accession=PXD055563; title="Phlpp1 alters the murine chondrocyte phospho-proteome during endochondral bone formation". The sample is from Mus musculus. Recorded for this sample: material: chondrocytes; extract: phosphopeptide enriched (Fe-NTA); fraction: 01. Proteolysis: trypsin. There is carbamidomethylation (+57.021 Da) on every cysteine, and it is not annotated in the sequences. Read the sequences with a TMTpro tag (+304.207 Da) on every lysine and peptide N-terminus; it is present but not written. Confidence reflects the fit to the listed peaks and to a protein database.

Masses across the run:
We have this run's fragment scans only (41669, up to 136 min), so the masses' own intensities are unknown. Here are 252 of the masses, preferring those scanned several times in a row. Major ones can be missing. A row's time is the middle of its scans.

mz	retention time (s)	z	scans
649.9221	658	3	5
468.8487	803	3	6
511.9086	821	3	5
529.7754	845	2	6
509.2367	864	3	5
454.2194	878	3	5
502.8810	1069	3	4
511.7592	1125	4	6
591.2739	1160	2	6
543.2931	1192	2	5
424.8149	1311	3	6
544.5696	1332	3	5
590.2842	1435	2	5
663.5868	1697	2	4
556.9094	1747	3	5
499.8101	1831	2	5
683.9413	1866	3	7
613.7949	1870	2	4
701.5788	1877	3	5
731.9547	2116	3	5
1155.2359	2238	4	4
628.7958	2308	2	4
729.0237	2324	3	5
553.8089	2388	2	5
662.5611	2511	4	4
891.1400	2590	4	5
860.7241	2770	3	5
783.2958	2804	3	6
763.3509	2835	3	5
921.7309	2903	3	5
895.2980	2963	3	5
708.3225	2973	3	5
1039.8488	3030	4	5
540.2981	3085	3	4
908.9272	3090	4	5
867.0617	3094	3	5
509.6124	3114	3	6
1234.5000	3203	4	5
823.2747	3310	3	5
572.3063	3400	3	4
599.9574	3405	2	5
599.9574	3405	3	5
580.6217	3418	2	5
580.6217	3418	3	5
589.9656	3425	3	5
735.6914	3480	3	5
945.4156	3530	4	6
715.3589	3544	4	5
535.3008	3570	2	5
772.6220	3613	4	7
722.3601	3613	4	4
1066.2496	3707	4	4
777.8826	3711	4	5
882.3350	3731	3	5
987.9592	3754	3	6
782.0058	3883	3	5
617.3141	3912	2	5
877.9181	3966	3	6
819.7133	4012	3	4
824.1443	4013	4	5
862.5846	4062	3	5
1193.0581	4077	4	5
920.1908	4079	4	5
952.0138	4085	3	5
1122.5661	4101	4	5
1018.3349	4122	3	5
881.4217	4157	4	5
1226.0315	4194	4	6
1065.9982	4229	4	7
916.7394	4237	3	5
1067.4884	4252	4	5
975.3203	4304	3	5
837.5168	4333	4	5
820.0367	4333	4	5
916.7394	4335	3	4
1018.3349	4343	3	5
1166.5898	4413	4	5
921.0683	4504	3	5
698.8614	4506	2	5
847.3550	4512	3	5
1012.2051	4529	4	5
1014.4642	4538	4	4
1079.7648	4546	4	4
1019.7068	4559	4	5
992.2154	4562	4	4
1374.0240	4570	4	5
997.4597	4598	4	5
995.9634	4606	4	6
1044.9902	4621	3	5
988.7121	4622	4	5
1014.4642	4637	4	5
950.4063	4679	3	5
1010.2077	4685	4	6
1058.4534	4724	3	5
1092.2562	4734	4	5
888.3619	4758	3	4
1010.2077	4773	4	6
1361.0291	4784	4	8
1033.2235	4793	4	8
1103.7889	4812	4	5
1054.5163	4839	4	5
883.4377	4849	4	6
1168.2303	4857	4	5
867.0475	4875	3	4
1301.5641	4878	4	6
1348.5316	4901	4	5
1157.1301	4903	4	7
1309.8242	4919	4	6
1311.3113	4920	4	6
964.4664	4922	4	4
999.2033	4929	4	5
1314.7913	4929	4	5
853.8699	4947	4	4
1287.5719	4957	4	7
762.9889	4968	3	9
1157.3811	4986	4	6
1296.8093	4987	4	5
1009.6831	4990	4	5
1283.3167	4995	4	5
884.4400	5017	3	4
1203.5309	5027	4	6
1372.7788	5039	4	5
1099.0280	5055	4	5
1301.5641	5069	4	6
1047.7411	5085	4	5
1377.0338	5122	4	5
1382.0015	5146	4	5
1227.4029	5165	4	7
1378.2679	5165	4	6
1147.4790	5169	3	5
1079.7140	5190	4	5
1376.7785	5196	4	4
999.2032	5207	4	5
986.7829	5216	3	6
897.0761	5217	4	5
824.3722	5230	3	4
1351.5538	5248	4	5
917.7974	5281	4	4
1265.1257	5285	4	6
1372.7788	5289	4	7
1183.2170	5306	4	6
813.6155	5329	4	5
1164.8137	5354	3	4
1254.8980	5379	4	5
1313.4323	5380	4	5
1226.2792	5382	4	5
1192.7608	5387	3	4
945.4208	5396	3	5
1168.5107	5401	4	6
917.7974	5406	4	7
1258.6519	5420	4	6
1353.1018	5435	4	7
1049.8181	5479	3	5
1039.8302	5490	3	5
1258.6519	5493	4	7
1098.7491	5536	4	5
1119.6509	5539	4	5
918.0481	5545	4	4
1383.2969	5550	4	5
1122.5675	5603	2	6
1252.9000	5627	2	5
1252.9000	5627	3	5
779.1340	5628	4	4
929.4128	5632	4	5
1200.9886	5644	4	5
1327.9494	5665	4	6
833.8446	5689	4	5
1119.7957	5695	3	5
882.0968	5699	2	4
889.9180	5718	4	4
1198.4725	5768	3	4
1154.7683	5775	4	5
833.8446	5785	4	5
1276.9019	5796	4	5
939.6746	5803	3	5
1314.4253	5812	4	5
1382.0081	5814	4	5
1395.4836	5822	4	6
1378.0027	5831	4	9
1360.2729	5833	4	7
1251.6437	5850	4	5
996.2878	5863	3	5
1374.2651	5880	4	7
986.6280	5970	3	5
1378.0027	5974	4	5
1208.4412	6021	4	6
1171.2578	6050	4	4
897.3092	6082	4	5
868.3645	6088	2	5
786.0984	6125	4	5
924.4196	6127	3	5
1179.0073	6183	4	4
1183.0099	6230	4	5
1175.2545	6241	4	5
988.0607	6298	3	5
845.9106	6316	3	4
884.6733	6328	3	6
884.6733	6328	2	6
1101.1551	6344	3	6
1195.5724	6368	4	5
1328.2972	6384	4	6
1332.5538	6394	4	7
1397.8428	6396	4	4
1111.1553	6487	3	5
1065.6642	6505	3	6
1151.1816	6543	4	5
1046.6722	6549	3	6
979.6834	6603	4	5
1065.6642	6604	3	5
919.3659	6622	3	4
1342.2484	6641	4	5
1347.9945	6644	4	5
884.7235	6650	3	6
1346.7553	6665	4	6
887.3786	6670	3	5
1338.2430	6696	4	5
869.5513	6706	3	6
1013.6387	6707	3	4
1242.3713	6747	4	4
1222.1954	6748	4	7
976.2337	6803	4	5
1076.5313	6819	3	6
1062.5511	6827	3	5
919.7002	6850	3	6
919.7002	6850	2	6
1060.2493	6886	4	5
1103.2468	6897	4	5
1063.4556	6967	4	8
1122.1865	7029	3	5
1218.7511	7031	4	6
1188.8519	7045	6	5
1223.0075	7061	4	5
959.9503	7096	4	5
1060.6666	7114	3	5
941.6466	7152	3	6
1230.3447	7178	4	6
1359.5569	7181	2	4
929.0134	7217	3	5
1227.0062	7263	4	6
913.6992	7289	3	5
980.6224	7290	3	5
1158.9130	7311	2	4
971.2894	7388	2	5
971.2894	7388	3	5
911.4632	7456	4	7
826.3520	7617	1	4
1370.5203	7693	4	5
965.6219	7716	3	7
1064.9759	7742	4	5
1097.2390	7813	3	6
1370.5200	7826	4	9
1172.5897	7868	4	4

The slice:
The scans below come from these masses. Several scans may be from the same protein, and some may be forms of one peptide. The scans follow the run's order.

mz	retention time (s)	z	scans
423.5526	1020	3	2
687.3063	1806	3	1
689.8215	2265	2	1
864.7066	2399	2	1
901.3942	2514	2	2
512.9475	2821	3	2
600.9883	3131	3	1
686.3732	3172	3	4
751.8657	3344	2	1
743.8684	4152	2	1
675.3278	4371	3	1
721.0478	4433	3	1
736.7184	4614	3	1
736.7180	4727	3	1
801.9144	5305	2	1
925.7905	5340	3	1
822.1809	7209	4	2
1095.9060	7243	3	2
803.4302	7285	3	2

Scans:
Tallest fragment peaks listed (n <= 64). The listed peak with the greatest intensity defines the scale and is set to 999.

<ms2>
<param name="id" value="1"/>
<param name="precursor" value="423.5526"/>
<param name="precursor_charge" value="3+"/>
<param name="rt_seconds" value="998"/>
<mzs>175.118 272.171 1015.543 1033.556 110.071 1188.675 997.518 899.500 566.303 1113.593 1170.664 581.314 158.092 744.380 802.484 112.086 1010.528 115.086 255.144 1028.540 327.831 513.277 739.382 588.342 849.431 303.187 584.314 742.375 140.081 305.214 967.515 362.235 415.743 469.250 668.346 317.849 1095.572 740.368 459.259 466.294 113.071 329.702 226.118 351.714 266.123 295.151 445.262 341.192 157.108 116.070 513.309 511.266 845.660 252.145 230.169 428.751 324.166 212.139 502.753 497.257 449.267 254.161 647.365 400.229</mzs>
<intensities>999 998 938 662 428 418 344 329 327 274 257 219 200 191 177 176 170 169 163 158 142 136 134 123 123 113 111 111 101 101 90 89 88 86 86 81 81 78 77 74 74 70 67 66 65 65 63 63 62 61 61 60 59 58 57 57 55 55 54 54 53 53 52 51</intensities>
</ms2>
Possible sequences:
  GSRPQS[Phospho]PR (0.99)
Fragment annotation: 112.086 imm R-NH3, 157.108 y1-H2O, 158.092 y1-NH3, 175.118 y1, 254.161 y2-H2O, 255.144 y2-NH3, 272.171 y2, 303.187 b3²⁺, 305.214 intact tag, 341.192 y3-H3PO4, 351.714 b4²⁺, 362.235 b1, 415.743 b5²⁺, 449.267 b2, 469.250 y4-H3PO4, 566.303 y5-H3PO4, 588.342 b3-NH3, 899.500 b6-H3PO4

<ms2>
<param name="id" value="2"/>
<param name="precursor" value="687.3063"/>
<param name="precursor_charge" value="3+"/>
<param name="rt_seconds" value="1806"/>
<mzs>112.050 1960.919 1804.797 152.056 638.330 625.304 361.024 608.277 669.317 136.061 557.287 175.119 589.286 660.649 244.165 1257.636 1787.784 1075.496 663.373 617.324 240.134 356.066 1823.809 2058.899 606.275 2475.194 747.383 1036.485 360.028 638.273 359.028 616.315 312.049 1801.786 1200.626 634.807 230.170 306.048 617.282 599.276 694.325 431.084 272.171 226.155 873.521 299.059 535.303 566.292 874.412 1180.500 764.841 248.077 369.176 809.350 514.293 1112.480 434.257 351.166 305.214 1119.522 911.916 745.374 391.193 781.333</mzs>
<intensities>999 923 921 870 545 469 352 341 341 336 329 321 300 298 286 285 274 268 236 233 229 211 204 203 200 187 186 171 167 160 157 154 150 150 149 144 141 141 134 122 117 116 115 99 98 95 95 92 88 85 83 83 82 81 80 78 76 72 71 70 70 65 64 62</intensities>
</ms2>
Possible sequences:
  ETPDSYRDS[Phospho]PHSER (0.99)
Fragment annotation: 175.119 y1, 305.214 intact tag, 391.193 y3, 434.257 b1, 535.303 b2, 608.277 y5-NH3, 625.304 y5, 634.807 b8²⁺, 669.317 b9-H3PO4²⁺, 694.325 y6-H3PO4, 747.383 b4, 764.841 y13-H3PO4²⁺, 809.350 y7-H3PO4

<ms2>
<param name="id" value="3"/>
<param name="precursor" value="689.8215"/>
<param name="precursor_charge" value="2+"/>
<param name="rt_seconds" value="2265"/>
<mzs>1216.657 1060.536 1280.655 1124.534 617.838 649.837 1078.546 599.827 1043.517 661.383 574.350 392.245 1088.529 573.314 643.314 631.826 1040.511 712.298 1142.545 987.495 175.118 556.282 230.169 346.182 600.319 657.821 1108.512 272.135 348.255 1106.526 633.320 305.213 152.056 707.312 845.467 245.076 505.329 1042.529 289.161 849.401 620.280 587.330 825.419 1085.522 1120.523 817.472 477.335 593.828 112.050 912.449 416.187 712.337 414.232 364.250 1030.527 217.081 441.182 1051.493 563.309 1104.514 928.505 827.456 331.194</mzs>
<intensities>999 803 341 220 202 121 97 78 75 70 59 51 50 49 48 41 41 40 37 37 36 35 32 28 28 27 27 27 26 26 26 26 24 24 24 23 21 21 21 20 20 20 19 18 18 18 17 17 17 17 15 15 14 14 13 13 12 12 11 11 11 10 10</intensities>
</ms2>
Possible sequences:
  SIS[Phospho]SPSM[Oxidation]NR (0.90)
Fragment annotation: 175.118 y1, 272.135 y2-NH3, 289.161 y2, 305.213 intact tag, 364.250 a1, 392.245 b1, 477.335 a2, 505.329 b2, 556.282 y5-CH4SO, 574.350 b3-H3PO4, 620.280 y5, 643.314 y6-CH4SO, 657.821 prec-CH4SO²⁺, 661.383 b4-H3PO4, 707.312 y6, 845.467 b6-H3PO4

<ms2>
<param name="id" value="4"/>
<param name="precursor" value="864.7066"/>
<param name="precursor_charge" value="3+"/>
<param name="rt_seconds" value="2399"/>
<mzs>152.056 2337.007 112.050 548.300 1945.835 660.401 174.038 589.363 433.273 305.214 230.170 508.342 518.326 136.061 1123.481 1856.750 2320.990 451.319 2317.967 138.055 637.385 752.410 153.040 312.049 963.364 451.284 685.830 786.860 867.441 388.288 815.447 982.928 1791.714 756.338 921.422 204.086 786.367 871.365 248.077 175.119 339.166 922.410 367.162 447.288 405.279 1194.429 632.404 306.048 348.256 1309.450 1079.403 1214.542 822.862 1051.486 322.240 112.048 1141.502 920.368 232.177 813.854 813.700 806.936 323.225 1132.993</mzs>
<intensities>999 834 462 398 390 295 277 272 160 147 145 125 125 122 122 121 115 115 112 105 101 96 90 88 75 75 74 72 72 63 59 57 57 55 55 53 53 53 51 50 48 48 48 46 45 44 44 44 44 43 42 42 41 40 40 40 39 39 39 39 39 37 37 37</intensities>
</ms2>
Possible sequences: no reliable match

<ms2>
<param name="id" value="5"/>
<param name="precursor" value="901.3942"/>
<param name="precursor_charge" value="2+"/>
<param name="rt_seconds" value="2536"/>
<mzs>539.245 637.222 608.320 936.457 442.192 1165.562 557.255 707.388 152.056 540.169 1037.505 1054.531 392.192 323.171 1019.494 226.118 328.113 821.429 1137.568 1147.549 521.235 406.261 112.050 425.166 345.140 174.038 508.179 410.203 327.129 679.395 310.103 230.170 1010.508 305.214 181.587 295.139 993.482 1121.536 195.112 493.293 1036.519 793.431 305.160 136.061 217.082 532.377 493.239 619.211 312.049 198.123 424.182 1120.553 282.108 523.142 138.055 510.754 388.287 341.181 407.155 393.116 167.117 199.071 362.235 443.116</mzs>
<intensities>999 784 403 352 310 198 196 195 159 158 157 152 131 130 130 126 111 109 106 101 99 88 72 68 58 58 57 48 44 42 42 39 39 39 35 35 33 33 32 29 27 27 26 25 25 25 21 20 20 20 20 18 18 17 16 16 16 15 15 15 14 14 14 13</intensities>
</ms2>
Possible sequences:
  TSDVNDTQPPQS[Phospho]E (0.99)
Fragment annotation: 167.117 int. PP-CO, 195.112 int. PP, 198.123 int. QP-CO, 217.082 y2-H3PO4, 226.118 int. QP, 305.214 intact tag, 323.171 int. QPP, 345.140 y3-H3PO4, 393.116 int. PQS[Phospho], 406.261 b1, 442.192 y4-H3PO4, 443.116 y3, 493.293 b2, 523.142 y4-NH3, 539.245 y5-H3PO4, 540.169 y4, 608.320 b3, 619.211 y5-H2O, 637.222 y5, 679.395 a4, 707.388 b4, 793.431 a5, 821.429 b5, 936.457 b6, 1019.494 b7-H2O, 1037.505 b7, 1137.568 a8, 1147.549 b8-H2O, 1165.562 b8

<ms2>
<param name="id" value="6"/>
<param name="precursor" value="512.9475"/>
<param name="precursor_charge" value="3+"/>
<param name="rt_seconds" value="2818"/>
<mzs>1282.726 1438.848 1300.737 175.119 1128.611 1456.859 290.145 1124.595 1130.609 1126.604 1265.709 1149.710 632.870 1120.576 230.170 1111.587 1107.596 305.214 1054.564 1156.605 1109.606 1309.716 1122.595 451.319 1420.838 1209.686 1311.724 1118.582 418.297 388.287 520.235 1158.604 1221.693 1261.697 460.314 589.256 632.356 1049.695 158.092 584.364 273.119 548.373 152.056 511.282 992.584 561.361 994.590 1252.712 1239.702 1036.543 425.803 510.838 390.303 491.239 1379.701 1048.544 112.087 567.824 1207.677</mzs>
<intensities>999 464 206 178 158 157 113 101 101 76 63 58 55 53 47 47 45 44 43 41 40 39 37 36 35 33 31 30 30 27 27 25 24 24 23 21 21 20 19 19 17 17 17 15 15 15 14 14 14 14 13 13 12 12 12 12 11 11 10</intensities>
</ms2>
Possible sequences:
  LKS[Phospho]TEDR (0.99)
Fragment annotation: 112.087 imm R-NH3, 158.092 y1-NH3, 175.119 y1, 273.119 y2-NH3, 290.145 y2, 305.214 intact tag, 390.303 a1, 418.297 b1, 425.803 b2²⁺, 460.314 b3-H3PO4²⁺, 510.838 b4-H3PO4²⁺, 511.282 y6-H3PO4²⁺, 520.235 y4, 589.256 y5-H3PO4, 632.870 b6-H3PO4²⁺, 1149.710 b5-H3PO4

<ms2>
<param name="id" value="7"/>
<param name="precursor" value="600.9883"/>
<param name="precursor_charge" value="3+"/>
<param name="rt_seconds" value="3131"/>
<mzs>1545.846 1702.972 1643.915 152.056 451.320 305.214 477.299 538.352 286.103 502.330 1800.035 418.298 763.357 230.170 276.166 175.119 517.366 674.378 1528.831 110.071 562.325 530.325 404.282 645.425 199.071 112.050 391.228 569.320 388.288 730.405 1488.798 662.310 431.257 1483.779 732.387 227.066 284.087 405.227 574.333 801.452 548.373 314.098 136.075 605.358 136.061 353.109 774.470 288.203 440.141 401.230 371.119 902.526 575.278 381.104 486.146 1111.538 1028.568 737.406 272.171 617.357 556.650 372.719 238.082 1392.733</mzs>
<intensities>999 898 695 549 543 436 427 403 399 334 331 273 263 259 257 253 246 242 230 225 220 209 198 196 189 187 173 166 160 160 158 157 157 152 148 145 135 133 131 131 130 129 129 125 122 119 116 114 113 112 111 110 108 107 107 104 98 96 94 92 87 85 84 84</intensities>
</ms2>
Possible sequences:
  LVQEQGS[Phospho]HSK (0.99)
Fragment annotation: 110.071 imm H, 305.214 intact tag, 372.719 y4-H3PO4²⁺, 401.230 y5-H3PO4²⁺, 418.298 b1, 451.320 y1, 517.366 b2, 538.352 y2, 645.425 b3, 774.470 b4, 801.452 y5-H3PO4, 902.526 b5, 1028.568 b7-H3PO4

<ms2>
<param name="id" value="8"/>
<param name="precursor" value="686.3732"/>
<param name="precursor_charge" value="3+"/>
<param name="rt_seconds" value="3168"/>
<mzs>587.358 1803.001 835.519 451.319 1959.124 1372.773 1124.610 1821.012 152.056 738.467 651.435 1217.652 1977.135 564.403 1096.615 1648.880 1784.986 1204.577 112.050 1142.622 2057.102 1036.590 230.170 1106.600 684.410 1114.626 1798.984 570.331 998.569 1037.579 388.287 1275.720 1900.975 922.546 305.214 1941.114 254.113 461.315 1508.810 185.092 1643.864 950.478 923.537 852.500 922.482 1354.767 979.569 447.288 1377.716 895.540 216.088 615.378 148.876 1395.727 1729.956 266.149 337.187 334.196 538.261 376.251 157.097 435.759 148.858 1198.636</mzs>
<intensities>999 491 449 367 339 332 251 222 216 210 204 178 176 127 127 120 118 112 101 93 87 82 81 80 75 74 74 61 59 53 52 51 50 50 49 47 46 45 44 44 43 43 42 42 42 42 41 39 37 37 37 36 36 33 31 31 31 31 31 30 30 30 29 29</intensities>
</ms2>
Possible sequences:
  RGS[Phospho]PPAAGGSPSSLK (0.99)
Fragment annotation: 157.097 int. SP-CO, 185.092 int. SP, 266.149 int. PPA, 305.214 intact tag, 337.187 int. PPAA, 451.319 y1, 461.315 b1, 564.403 y2, 587.358 b3-H3PO4, 651.435 y3, 684.410 b4-H3PO4, 738.467 y4, 835.519 y5, 852.500 b6-H3PO4, 922.482 a6, 922.546 y6, 923.537 b7-H3PO4, 950.478 b6, 979.569 y7, 1036.590 y8, 1037.579 b9-H3PO4, 1124.610 b10-H3PO4, 1204.577 b10-H2O, 1275.720 y11, 1354.767 y12-H2O, 1372.773 y12, 1395.727 b13-H3PO4, 1508.810 b14-H3PO4, 2057.102 prec

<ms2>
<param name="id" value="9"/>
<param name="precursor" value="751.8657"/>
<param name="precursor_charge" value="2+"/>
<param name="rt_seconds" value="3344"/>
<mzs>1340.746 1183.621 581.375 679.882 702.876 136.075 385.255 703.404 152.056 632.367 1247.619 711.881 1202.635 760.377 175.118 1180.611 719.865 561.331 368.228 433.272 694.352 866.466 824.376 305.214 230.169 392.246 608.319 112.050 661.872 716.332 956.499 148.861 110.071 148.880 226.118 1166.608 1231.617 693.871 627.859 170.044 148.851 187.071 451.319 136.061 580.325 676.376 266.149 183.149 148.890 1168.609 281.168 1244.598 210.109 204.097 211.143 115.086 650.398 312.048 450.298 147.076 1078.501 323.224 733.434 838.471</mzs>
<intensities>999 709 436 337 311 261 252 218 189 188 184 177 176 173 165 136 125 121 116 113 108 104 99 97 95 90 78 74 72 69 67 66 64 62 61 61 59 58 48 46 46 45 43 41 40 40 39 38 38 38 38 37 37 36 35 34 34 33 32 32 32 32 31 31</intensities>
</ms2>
Possible sequences:
  SSEM[Oxidation]S[Phospho]PVPLR (0.99)
Fragment annotation: 175.118 y1, 305.214 intact tag, 368.228 y3-NH3, 385.255 y3, 392.246 b1, 580.325 a3, 581.375 y5, 608.319 b3, 650.398 y6-H3PO4, 702.876 prec-H3PO4²⁺, 719.865 prec-CH4SO²⁺, 824.376 b5-H3PO4

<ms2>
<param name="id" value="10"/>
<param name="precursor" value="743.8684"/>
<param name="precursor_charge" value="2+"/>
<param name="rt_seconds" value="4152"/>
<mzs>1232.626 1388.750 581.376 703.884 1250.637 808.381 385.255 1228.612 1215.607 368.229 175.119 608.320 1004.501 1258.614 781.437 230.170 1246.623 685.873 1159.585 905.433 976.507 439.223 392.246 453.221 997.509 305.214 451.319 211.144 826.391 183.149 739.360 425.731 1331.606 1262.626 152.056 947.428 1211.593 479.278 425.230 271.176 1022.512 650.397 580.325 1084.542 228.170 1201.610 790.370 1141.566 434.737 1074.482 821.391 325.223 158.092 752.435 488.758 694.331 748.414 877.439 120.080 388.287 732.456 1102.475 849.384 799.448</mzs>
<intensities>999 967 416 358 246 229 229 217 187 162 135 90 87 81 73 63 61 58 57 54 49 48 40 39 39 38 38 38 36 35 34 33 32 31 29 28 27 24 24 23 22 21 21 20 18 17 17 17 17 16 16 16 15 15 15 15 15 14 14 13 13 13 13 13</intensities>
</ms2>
Relative to scan 9, the neutral mass is about 15.99 Da lighter. The peaks in common include that scan's b1, b3, y1, y3 and y5.
Possible sequences:
  SSEMS[Phospho]PVPLR (0.99)
Fragment annotation: 158.092 y1-NH3, 175.119 y1, 271.176 y2-NH3, 305.214 intact tag, 368.229 y3-NH3, 385.255 y3, 392.246 b1, 479.278 b2, 580.325 a3, 581.376 y5, 608.320 b3, 650.397 y6-H3PO4, 739.360 b4, 781.437 y7-H3PO4, 808.381 b5-H3PO4, 905.433 b6-H3PO4, 997.509 y9-H3PO4, 1004.501 b7-H3PO4, 1074.482 a7, 1102.475 b7

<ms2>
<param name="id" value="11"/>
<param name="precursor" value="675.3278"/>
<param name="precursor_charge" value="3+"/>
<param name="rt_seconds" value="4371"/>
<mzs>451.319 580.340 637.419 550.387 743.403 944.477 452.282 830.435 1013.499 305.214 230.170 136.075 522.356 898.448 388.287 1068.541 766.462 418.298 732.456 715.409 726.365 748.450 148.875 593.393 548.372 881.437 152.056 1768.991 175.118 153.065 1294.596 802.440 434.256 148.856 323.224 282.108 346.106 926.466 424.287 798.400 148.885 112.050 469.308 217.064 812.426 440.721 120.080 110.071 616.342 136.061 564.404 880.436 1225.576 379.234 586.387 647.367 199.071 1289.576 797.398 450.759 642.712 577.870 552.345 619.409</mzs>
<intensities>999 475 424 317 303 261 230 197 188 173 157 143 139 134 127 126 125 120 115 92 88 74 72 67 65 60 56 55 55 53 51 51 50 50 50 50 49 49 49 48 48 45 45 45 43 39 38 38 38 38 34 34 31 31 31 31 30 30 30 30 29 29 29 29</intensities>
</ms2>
Possible sequences:
  FQYSNS[Phospho]M[Oxidation]ESVK (0.98)
Fragment annotation: 120.080 imm F, 136.075 imm Y, 305.214 intact tag, 424.287 a1, 451.319 y1, 452.282 b1, 550.387 y2, 552.345 a2, 580.340 b2, 619.409 y3-H2O, 637.419 y3, 715.409 a3, 743.403 b3, 748.450 y4-H2O, 766.462 y4, 802.440 a4, 812.426 b4-H2O, 830.435 b4, 926.466 b5-H2O, 944.477 b5, 1013.499 b6-H3PO4, 1289.576 b8-H3PO4

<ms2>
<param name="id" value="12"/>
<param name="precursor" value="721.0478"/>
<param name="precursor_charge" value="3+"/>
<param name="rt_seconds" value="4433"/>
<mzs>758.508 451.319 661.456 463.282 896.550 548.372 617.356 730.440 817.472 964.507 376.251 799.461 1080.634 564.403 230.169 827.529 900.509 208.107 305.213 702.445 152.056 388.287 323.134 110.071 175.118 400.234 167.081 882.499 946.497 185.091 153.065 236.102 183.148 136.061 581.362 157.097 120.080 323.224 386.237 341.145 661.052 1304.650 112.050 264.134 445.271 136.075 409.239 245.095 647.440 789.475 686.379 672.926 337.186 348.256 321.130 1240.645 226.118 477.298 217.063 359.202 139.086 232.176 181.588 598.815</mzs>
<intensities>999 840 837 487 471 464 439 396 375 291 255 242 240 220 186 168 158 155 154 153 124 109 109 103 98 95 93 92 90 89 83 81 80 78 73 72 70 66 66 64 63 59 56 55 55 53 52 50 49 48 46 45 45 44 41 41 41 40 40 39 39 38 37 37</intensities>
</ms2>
Possible sequences:
  ASPGLSM[Oxidation]PSSS[Phospho]PPIK picked at isotope +1 (0.80)
  ASPGLSM[Oxidation]PSS[Phospho]SPPIK picked at isotope +1 (0.10)
  ASPGLSM[Oxidation]PS[Phospho]SSPPIK picked at isotope +1 (0.10)
Fragment annotation, taking the likeliest candidate: 157.097 int. SP-CO, 167.081 int. SP-H2O, 185.091 int. SP, 245.095 int. M[Oxidation]P, 305.213 intact tag, 348.256 a1, 376.251 b1, 445.271 b2-H2O, 451.319 y1, 463.282 b2, 564.403 y2, 598.815 y8²⁺, 617.356 b4, 661.456 y3, 702.445 a5, 730.440 b5, 758.508 y4, 789.475 a6, 799.461 b6-H2O, 817.472 b6, 827.529 y5-H3PO4, 900.509 b7-CH4SO, 946.497 b7-H2O, 964.507 b7, 1304.650 b11-H3PO4

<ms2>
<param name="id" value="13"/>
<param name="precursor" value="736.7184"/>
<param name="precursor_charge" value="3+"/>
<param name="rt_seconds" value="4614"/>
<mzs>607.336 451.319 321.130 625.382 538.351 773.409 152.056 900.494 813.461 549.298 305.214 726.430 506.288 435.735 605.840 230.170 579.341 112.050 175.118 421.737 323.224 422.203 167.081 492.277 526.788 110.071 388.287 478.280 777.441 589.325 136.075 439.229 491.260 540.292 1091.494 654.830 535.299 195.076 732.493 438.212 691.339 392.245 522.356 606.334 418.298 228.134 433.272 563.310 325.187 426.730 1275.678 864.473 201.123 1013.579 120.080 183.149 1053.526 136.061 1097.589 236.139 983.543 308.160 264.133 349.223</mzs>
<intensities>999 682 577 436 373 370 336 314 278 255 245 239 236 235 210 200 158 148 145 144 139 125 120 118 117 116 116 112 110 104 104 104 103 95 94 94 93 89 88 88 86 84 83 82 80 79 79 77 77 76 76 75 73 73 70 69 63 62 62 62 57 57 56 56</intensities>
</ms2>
Possible sequences:
  SNTPS[Phospho]PLNLSSTSSK (0.99)
Fragment annotation: 201.123 int. LS, 228.134 int. LN, 305.214 intact tag, 325.187 int. PLN, 392.245 b1, 451.319 y1, 506.288 b2, 538.351 y2, 579.341 a3, 589.325 b3-H2O, 607.336 b3, 625.382 y3, 726.430 y4, 773.409 b5-H3PO4, 813.461 y5, 900.494 y6, 983.543 b7-H3PO4, 1013.579 y7, 1097.589 b8-H3PO4

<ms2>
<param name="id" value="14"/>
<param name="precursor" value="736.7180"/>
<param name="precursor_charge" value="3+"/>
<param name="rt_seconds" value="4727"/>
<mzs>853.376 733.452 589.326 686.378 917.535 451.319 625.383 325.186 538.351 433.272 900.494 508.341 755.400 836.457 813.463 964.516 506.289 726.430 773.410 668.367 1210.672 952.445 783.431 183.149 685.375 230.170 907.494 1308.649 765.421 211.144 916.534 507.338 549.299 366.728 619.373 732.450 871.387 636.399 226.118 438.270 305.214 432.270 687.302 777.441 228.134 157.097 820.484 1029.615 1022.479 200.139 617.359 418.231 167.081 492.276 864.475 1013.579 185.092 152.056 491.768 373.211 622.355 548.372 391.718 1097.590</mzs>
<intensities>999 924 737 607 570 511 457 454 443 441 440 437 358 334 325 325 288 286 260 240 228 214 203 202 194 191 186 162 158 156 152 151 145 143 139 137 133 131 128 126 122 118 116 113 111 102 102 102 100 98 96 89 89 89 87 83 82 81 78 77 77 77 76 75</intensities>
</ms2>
The same precursor as scan 13, but 2 min later. A modification may sit on another residue here, which would move the fragments between the two sites. Shared peaks include that scan's b2, y1, y2, y3, y4, y5, y6 and y7.
Possible sequences:
  SNT[Phospho]PSPLNLSSTSSK (0.98)
Fragment annotation: 157.097 int. PS-CO, 167.081 int. PS-H2O, 183.149 int. PL-CO, 185.092 int. PS, 200.139 int. LN-CO, 211.144 int. PL, 228.134 int. LN, 305.214 intact tag, 325.186 int. PLN, 438.270 int. PLNL, 451.319 y1, 506.289 b2, 538.351 y2, 589.326 b3-H3PO4, 622.355 int. PSPLNL, 625.383 y3, 686.378 b4-H3PO4, 687.302 b3, 726.430 y4, 773.410 b5-H3PO4, 813.463 y5, 853.376 b5-H2O, 871.387 b5, 900.494 y6, 1013.579 y7, 1097.590 b8-H3PO4, 1210.672 b9-H3PO4, 1308.649 b9

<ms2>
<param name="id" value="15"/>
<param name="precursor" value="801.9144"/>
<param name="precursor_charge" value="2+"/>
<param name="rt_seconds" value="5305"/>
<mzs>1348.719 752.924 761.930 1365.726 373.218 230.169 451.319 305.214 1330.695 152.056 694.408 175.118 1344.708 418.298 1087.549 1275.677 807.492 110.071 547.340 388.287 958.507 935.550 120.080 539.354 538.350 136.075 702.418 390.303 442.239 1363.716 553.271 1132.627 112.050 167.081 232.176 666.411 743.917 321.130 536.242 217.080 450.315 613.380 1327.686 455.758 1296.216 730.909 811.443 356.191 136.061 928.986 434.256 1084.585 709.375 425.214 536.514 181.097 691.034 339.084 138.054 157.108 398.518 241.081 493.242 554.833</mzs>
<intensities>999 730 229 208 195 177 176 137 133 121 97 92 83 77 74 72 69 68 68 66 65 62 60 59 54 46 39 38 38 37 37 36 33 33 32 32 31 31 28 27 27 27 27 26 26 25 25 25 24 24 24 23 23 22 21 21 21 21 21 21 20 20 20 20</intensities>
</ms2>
Possible sequences:
  LEFIQQS[Phospho]PTR (0.99)
Fragment annotation: 120.080 imm F, 157.108 y1-H2O, 175.118 y1, 305.214 intact tag, 356.191 y3-NH3, 373.218 y3, 390.303 a1, 418.298 b1, 442.239 y4-H3PO4, 547.340 b2, 666.411 a3, 694.408 b3, 752.924 prec-H3PO4²⁺, 807.492 b4, 811.443 y7-H3PO4, 935.550 b5, 958.507 y8-H3PO4, 1087.549 y9-H3PO4, 1132.627 b7-H3PO4

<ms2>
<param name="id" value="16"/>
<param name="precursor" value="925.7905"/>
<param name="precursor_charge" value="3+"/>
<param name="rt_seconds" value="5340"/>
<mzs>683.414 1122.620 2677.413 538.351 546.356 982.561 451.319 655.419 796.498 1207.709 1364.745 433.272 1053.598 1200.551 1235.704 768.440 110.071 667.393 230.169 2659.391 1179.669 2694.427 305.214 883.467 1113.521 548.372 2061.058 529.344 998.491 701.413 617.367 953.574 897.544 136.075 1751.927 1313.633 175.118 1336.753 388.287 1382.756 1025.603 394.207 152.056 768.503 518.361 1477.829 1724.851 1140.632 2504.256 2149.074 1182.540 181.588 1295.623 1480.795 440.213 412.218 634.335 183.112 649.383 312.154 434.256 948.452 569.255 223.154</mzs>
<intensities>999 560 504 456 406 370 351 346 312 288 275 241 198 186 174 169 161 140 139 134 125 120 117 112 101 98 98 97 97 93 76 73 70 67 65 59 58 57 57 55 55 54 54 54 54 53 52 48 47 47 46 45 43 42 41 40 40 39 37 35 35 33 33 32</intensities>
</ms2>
Possible sequences:
  QLHIEGASLELS[Phospho]DDDTESK (0.50)
  QLHIEGAS[Phospho]LELSDDDTESK (0.50)
Fragment annotation, taking the likeliest candidate: 110.071 imm H, 305.214 intact tag, 433.272 b1, 451.319 y1, 518.361 a2, 538.351 y2, 546.356 b2, 649.383 y3-H2O, 655.419 a3, 667.393 y3, 683.414 b3, 768.440 y4, 768.503 a4, 796.498 b4, 883.467 y5, 982.561 b6, 998.491 y6, 1025.603 a7, 1053.598 b7, 1113.521 y7, 1122.620 b8-H2O, 1140.632 b8, 1182.540 y8-H3PO4, 1235.704 b9-H2O, 1295.623 y9-H3PO4, 1364.745 b10-H2O, 1382.756 b10, 1477.829 b11-H2O

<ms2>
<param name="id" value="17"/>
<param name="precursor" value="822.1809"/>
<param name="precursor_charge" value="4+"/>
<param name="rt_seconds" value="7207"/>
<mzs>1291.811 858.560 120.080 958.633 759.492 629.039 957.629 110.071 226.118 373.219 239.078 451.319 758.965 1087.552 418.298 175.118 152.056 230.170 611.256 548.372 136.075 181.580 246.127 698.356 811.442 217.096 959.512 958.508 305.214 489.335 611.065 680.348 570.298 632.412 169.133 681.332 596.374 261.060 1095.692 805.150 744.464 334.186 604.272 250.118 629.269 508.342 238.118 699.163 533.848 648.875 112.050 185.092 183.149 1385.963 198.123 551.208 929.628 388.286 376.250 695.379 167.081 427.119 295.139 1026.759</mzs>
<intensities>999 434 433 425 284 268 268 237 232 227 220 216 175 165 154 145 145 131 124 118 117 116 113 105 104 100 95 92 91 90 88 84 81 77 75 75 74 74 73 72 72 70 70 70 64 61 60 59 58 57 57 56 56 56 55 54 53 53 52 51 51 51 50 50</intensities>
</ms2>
Compared with scan 15, this peptide measures about 1682.88 Da heavier. Recurring here: that scan's b1, y1 and y3.
Possible sequences:
  LLDLVVHPVPQPSQCLEFIQQS[Phospho]PTR (0.99)
Fragment annotation: 110.071 imm H, 120.080 imm F, 175.118 y1, 305.214 intact tag, 334.186 int. VHP, 373.219 y3, 418.298 b1, 570.298 y5-H3PO4, 596.374 b8²⁺, 698.356 y6-H3PO4, 759.492 b4, 811.442 y7-H3PO4, 858.560 b5, 929.628 a6, 957.629 b6, 958.508 y8-H3PO4, 959.512 y8-H3PO4+i, 1087.552 y9-H3PO4

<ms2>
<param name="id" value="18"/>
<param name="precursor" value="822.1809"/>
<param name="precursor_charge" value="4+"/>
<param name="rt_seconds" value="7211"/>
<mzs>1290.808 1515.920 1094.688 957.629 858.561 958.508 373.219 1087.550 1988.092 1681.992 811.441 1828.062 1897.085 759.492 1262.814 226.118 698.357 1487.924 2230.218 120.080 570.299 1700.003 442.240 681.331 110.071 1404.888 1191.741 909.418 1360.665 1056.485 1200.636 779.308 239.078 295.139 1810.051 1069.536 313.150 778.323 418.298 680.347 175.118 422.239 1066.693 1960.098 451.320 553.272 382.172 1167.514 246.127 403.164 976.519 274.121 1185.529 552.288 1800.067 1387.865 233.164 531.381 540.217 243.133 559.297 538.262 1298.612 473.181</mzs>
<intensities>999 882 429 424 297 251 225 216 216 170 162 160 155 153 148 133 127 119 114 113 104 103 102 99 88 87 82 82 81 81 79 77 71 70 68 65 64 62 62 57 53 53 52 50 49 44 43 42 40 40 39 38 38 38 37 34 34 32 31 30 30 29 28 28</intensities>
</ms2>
The same precursor as scan 17 and at about the same time. Recurring here: that scan's b1, b4, b5, b6, y1 and y3.
Possible sequences:
  LLDLVVHPVPQPSQCLEFIQQS[Phospho]PTR (0.99)
Fragment annotation: 110.071 imm H, 120.080 imm F, 175.118 y1, 226.118 int. PQ, 243.133 int. LE, 246.127 int. CL-CO, 274.121 int. CL, 295.139 int. QPS-H2O, 313.150 int. QPS, 373.219 y3, 403.164 int. CLE, 418.298 b1, 422.239 int. PVPQ, 442.240 y4-H3PO4, 473.181 int. PSQC, 531.381 b2, 538.262 int. PQPSQ, 540.217 y4, 570.299 y5-H3PO4, 698.357 y6-H3PO4, 759.492 b4, 778.323 y6-H2O, 779.308 y6-NH3, 811.441 y7-H3PO4, 858.561 b5, 909.418 y7, 957.629 b6, 958.508 y8-H3PO4, 1056.485 y8, 1066.693 a7, 1087.550 y9-H3PO4, 1094.688 b7, 1167.514 y9-H2O, 1185.529 y9, 1191.741 b8, 1200.636 y10-H3PO4, 1262.814 a9, 1290.808 b9, 1298.612 y10, 1360.665 y11-H3PO4, 1387.865 b10, 1487.924 a11, 1515.920 b11, 1681.992 b13-H2O, 1700.003 b13, 1800.067 a14, 1810.051 b14-H2O, 1828.062 b14, 1960.098 a15, 1988.092 b15, 2230.218 b17

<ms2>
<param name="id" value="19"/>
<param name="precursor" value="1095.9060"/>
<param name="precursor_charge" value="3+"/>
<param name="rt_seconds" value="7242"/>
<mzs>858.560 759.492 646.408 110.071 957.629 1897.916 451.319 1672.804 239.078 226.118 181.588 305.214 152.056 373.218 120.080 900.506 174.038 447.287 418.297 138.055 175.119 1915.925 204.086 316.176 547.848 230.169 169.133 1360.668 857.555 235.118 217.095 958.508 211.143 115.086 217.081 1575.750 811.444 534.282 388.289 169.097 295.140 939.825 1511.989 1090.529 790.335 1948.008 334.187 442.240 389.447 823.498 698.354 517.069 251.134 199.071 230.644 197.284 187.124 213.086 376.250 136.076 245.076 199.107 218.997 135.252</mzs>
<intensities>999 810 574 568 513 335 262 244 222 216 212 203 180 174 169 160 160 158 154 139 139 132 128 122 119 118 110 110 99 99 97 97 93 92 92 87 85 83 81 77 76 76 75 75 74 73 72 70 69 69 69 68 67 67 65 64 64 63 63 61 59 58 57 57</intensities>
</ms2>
The same neutral mass as scan 17, in a different charge state. Recurring here: scan 17's b1, b4, b5, b6, y1 and y3.
Possible sequences:
  LLDLVVHPVPQPSQCLEFIQQS[Phospho]PTR (0.99)
Fragment annotation: 110.071 imm H, 120.080 imm F, 175.119 y1, 199.107 int. PT, 226.118 int. PQ, 235.118 int. HP, 305.214 intact tag, 334.187 int. VHP, 373.218 y3, 418.297 b1, 442.240 y4-H3PO4, 547.848 b7²⁺, 646.408 b3, 698.354 y6-H3PO4, 759.492 b4, 811.444 y7-H3PO4, 858.560 b5, 957.629 b6, 958.508 y8-H3PO4, 1360.668 y11-H3PO4, 1575.750 y13-H3PO4, 1672.804 y14-H3PO4, 1897.916 y16-H3PO4

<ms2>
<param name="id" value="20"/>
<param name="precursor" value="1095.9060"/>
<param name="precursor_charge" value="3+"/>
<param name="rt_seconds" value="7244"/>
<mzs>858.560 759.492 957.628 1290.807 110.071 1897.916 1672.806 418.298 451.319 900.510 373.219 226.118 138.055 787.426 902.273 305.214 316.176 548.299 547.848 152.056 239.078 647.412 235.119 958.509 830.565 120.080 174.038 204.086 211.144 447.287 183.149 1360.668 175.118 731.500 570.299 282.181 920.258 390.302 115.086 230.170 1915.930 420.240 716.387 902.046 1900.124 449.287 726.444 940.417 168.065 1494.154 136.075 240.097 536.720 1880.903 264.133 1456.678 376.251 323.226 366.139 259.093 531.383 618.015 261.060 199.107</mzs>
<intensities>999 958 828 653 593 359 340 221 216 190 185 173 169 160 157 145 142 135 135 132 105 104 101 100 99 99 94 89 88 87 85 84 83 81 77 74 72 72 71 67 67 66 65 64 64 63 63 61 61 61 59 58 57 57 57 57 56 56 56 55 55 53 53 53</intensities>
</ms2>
The same precursor as scan 19 and at about the same time. Recurring here: that scan's b1, b4, b5, b6, b7²⁺, y1 and y3.
Possible sequences:
  LLDLVVHPVPQPSQCLEFIQQS[Phospho]PTR (0.99)
Fragment annotation: 110.071 imm H, 120.080 imm F, 175.118 y1, 199.107 int. PT, 226.118 int. PQ, 235.119 int. HP, 305.214 intact tag, 373.219 y3, 390.302 a1, 418.298 b1, 449.287 int. LVVH, 531.383 b2, 547.848 b7²⁺, 570.299 y5-H3PO4, 731.500 a4, 759.492 b4, 830.565 a5, 858.560 b5, 957.628 b6, 958.509 y8-H3PO4, 1290.807 b9, 1360.668 y11-H3PO4, 1672.806 y14-H3PO4, 1897.916 y16-H3PO4

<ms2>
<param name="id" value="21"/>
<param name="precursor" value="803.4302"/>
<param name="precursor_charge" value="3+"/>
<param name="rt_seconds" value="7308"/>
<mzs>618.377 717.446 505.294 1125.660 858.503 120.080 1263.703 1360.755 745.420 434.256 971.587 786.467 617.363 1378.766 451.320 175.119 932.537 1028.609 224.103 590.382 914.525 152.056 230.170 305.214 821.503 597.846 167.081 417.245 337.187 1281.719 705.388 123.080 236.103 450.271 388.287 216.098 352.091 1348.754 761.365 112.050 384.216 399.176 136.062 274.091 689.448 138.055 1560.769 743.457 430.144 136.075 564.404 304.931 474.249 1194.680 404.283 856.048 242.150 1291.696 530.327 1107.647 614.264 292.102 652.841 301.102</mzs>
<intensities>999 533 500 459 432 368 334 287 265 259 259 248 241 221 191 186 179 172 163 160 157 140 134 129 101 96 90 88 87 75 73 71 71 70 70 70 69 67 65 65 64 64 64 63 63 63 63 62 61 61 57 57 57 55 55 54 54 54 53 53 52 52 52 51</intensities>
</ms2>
Possible sequences:
  EALVSQPSS[Phospho]PGLLQSLLER (0.95)
Fragment annotation: 175.119 y1, 216.098 int. SQ, 242.150 int. LQ, 305.214 intact tag, 352.091 int. PSS[Phospho], 417.245 y3, 434.256 b1, 505.294 b2, 530.327 y4, 590.382 a3, 597.846 y11-H3PO4²⁺, 617.363 y5, 618.377 b3, 689.448 a4, 717.446 b4, 745.420 y6, 786.467 b5-H2O, 858.503 y7, 914.525 b6-H2O, 932.537 b6, 971.587 y8, 1028.609 y9, 1107.647 y10-H2O, 1125.660 y10, 1194.680 y11-H3PO4, 1281.719 y12-H3PO4, 1378.766 y13-H3PO4

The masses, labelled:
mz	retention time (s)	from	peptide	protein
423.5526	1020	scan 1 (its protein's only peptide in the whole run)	GSRPQS[Phospho]PR	Ppp1r13b (rests on one peptide)
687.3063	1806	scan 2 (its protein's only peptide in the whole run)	ETPDSYRDS[Phospho]PHSER	Nrg1 (rests on one peptide)
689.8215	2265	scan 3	SIS[Phospho]SPSM[Oxidation]NR	Kif13b
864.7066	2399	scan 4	unknown	-
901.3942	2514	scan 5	TSDVNDTQPPQS[Phospho]E	Myh10
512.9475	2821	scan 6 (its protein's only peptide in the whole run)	LKS[Phospho]TEDR	Trim24 (rests on one peptide)
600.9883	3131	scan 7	LVQEQGS[Phospho]HSK	Myh10
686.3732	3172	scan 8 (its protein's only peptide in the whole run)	RGS[Phospho]PPAAGGSPSSLK	Klf3 (rests on one peptide)
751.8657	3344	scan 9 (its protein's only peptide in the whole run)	SSEM[Oxidation]S[Phospho]PVPLR	Rapgef6 (rests on one peptide)
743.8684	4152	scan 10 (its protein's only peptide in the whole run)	SSEMS[Phospho]PVPLR	Rapgef6 (rests on one peptide)
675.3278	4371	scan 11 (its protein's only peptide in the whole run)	FQYSNS[Phospho]M[Oxidation]ESVK	Srgap2 (rests on one peptide)
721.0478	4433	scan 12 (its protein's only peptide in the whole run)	ASPGLSM[Oxidation]PSSS[Phospho]PPIK picked at isotope +1 (site uncertain)	Klf3 (rests on one peptide)
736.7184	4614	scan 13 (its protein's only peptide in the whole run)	SNTPS[Phospho]PLNLSSTSSK	Zeb2 (rests on one peptide)
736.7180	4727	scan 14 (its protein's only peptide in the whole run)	SNT[Phospho]PSPLNLSSTSSK	Zeb2 (rests on one peptide)
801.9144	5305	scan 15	LEFIQQS[Phospho]PTR	Ahctf1
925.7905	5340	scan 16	QLHIEGASLELS[Phospho]DDDTESK (site uncertain)	Myh10
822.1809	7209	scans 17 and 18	LLDLVVHPVPQPSQCLEFIQQS[Phospho]PTR	Ahctf1
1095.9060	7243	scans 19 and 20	LLDLVVHPVPQPSQCLEFIQQS[Phospho]PTR	Ahctf1
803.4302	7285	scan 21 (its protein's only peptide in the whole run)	EALVSQPSS[Phospho]PGLLQSLLER	Kdm5c (rests on one peptide)

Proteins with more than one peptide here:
- Scans 5, 7 and 16: 3 peptides of Myosin-10 (Myh10, Q61879). These scans cover residues 553-562 and 1945-1976 of its 1976 residues.
- Scans 8 and 12: 2 peptides of Krueppel-like factor 3 (Klf3, Q60980). These scans cover residues 69-83 and 90-104 of its 344 residues.
- Scans 15, 17, 18, 19 and 20: 2 peptides of Protein ELYS (Ahctf1, Q8CJF7). These scans cover residues 1117-1141 of its 2243 residues.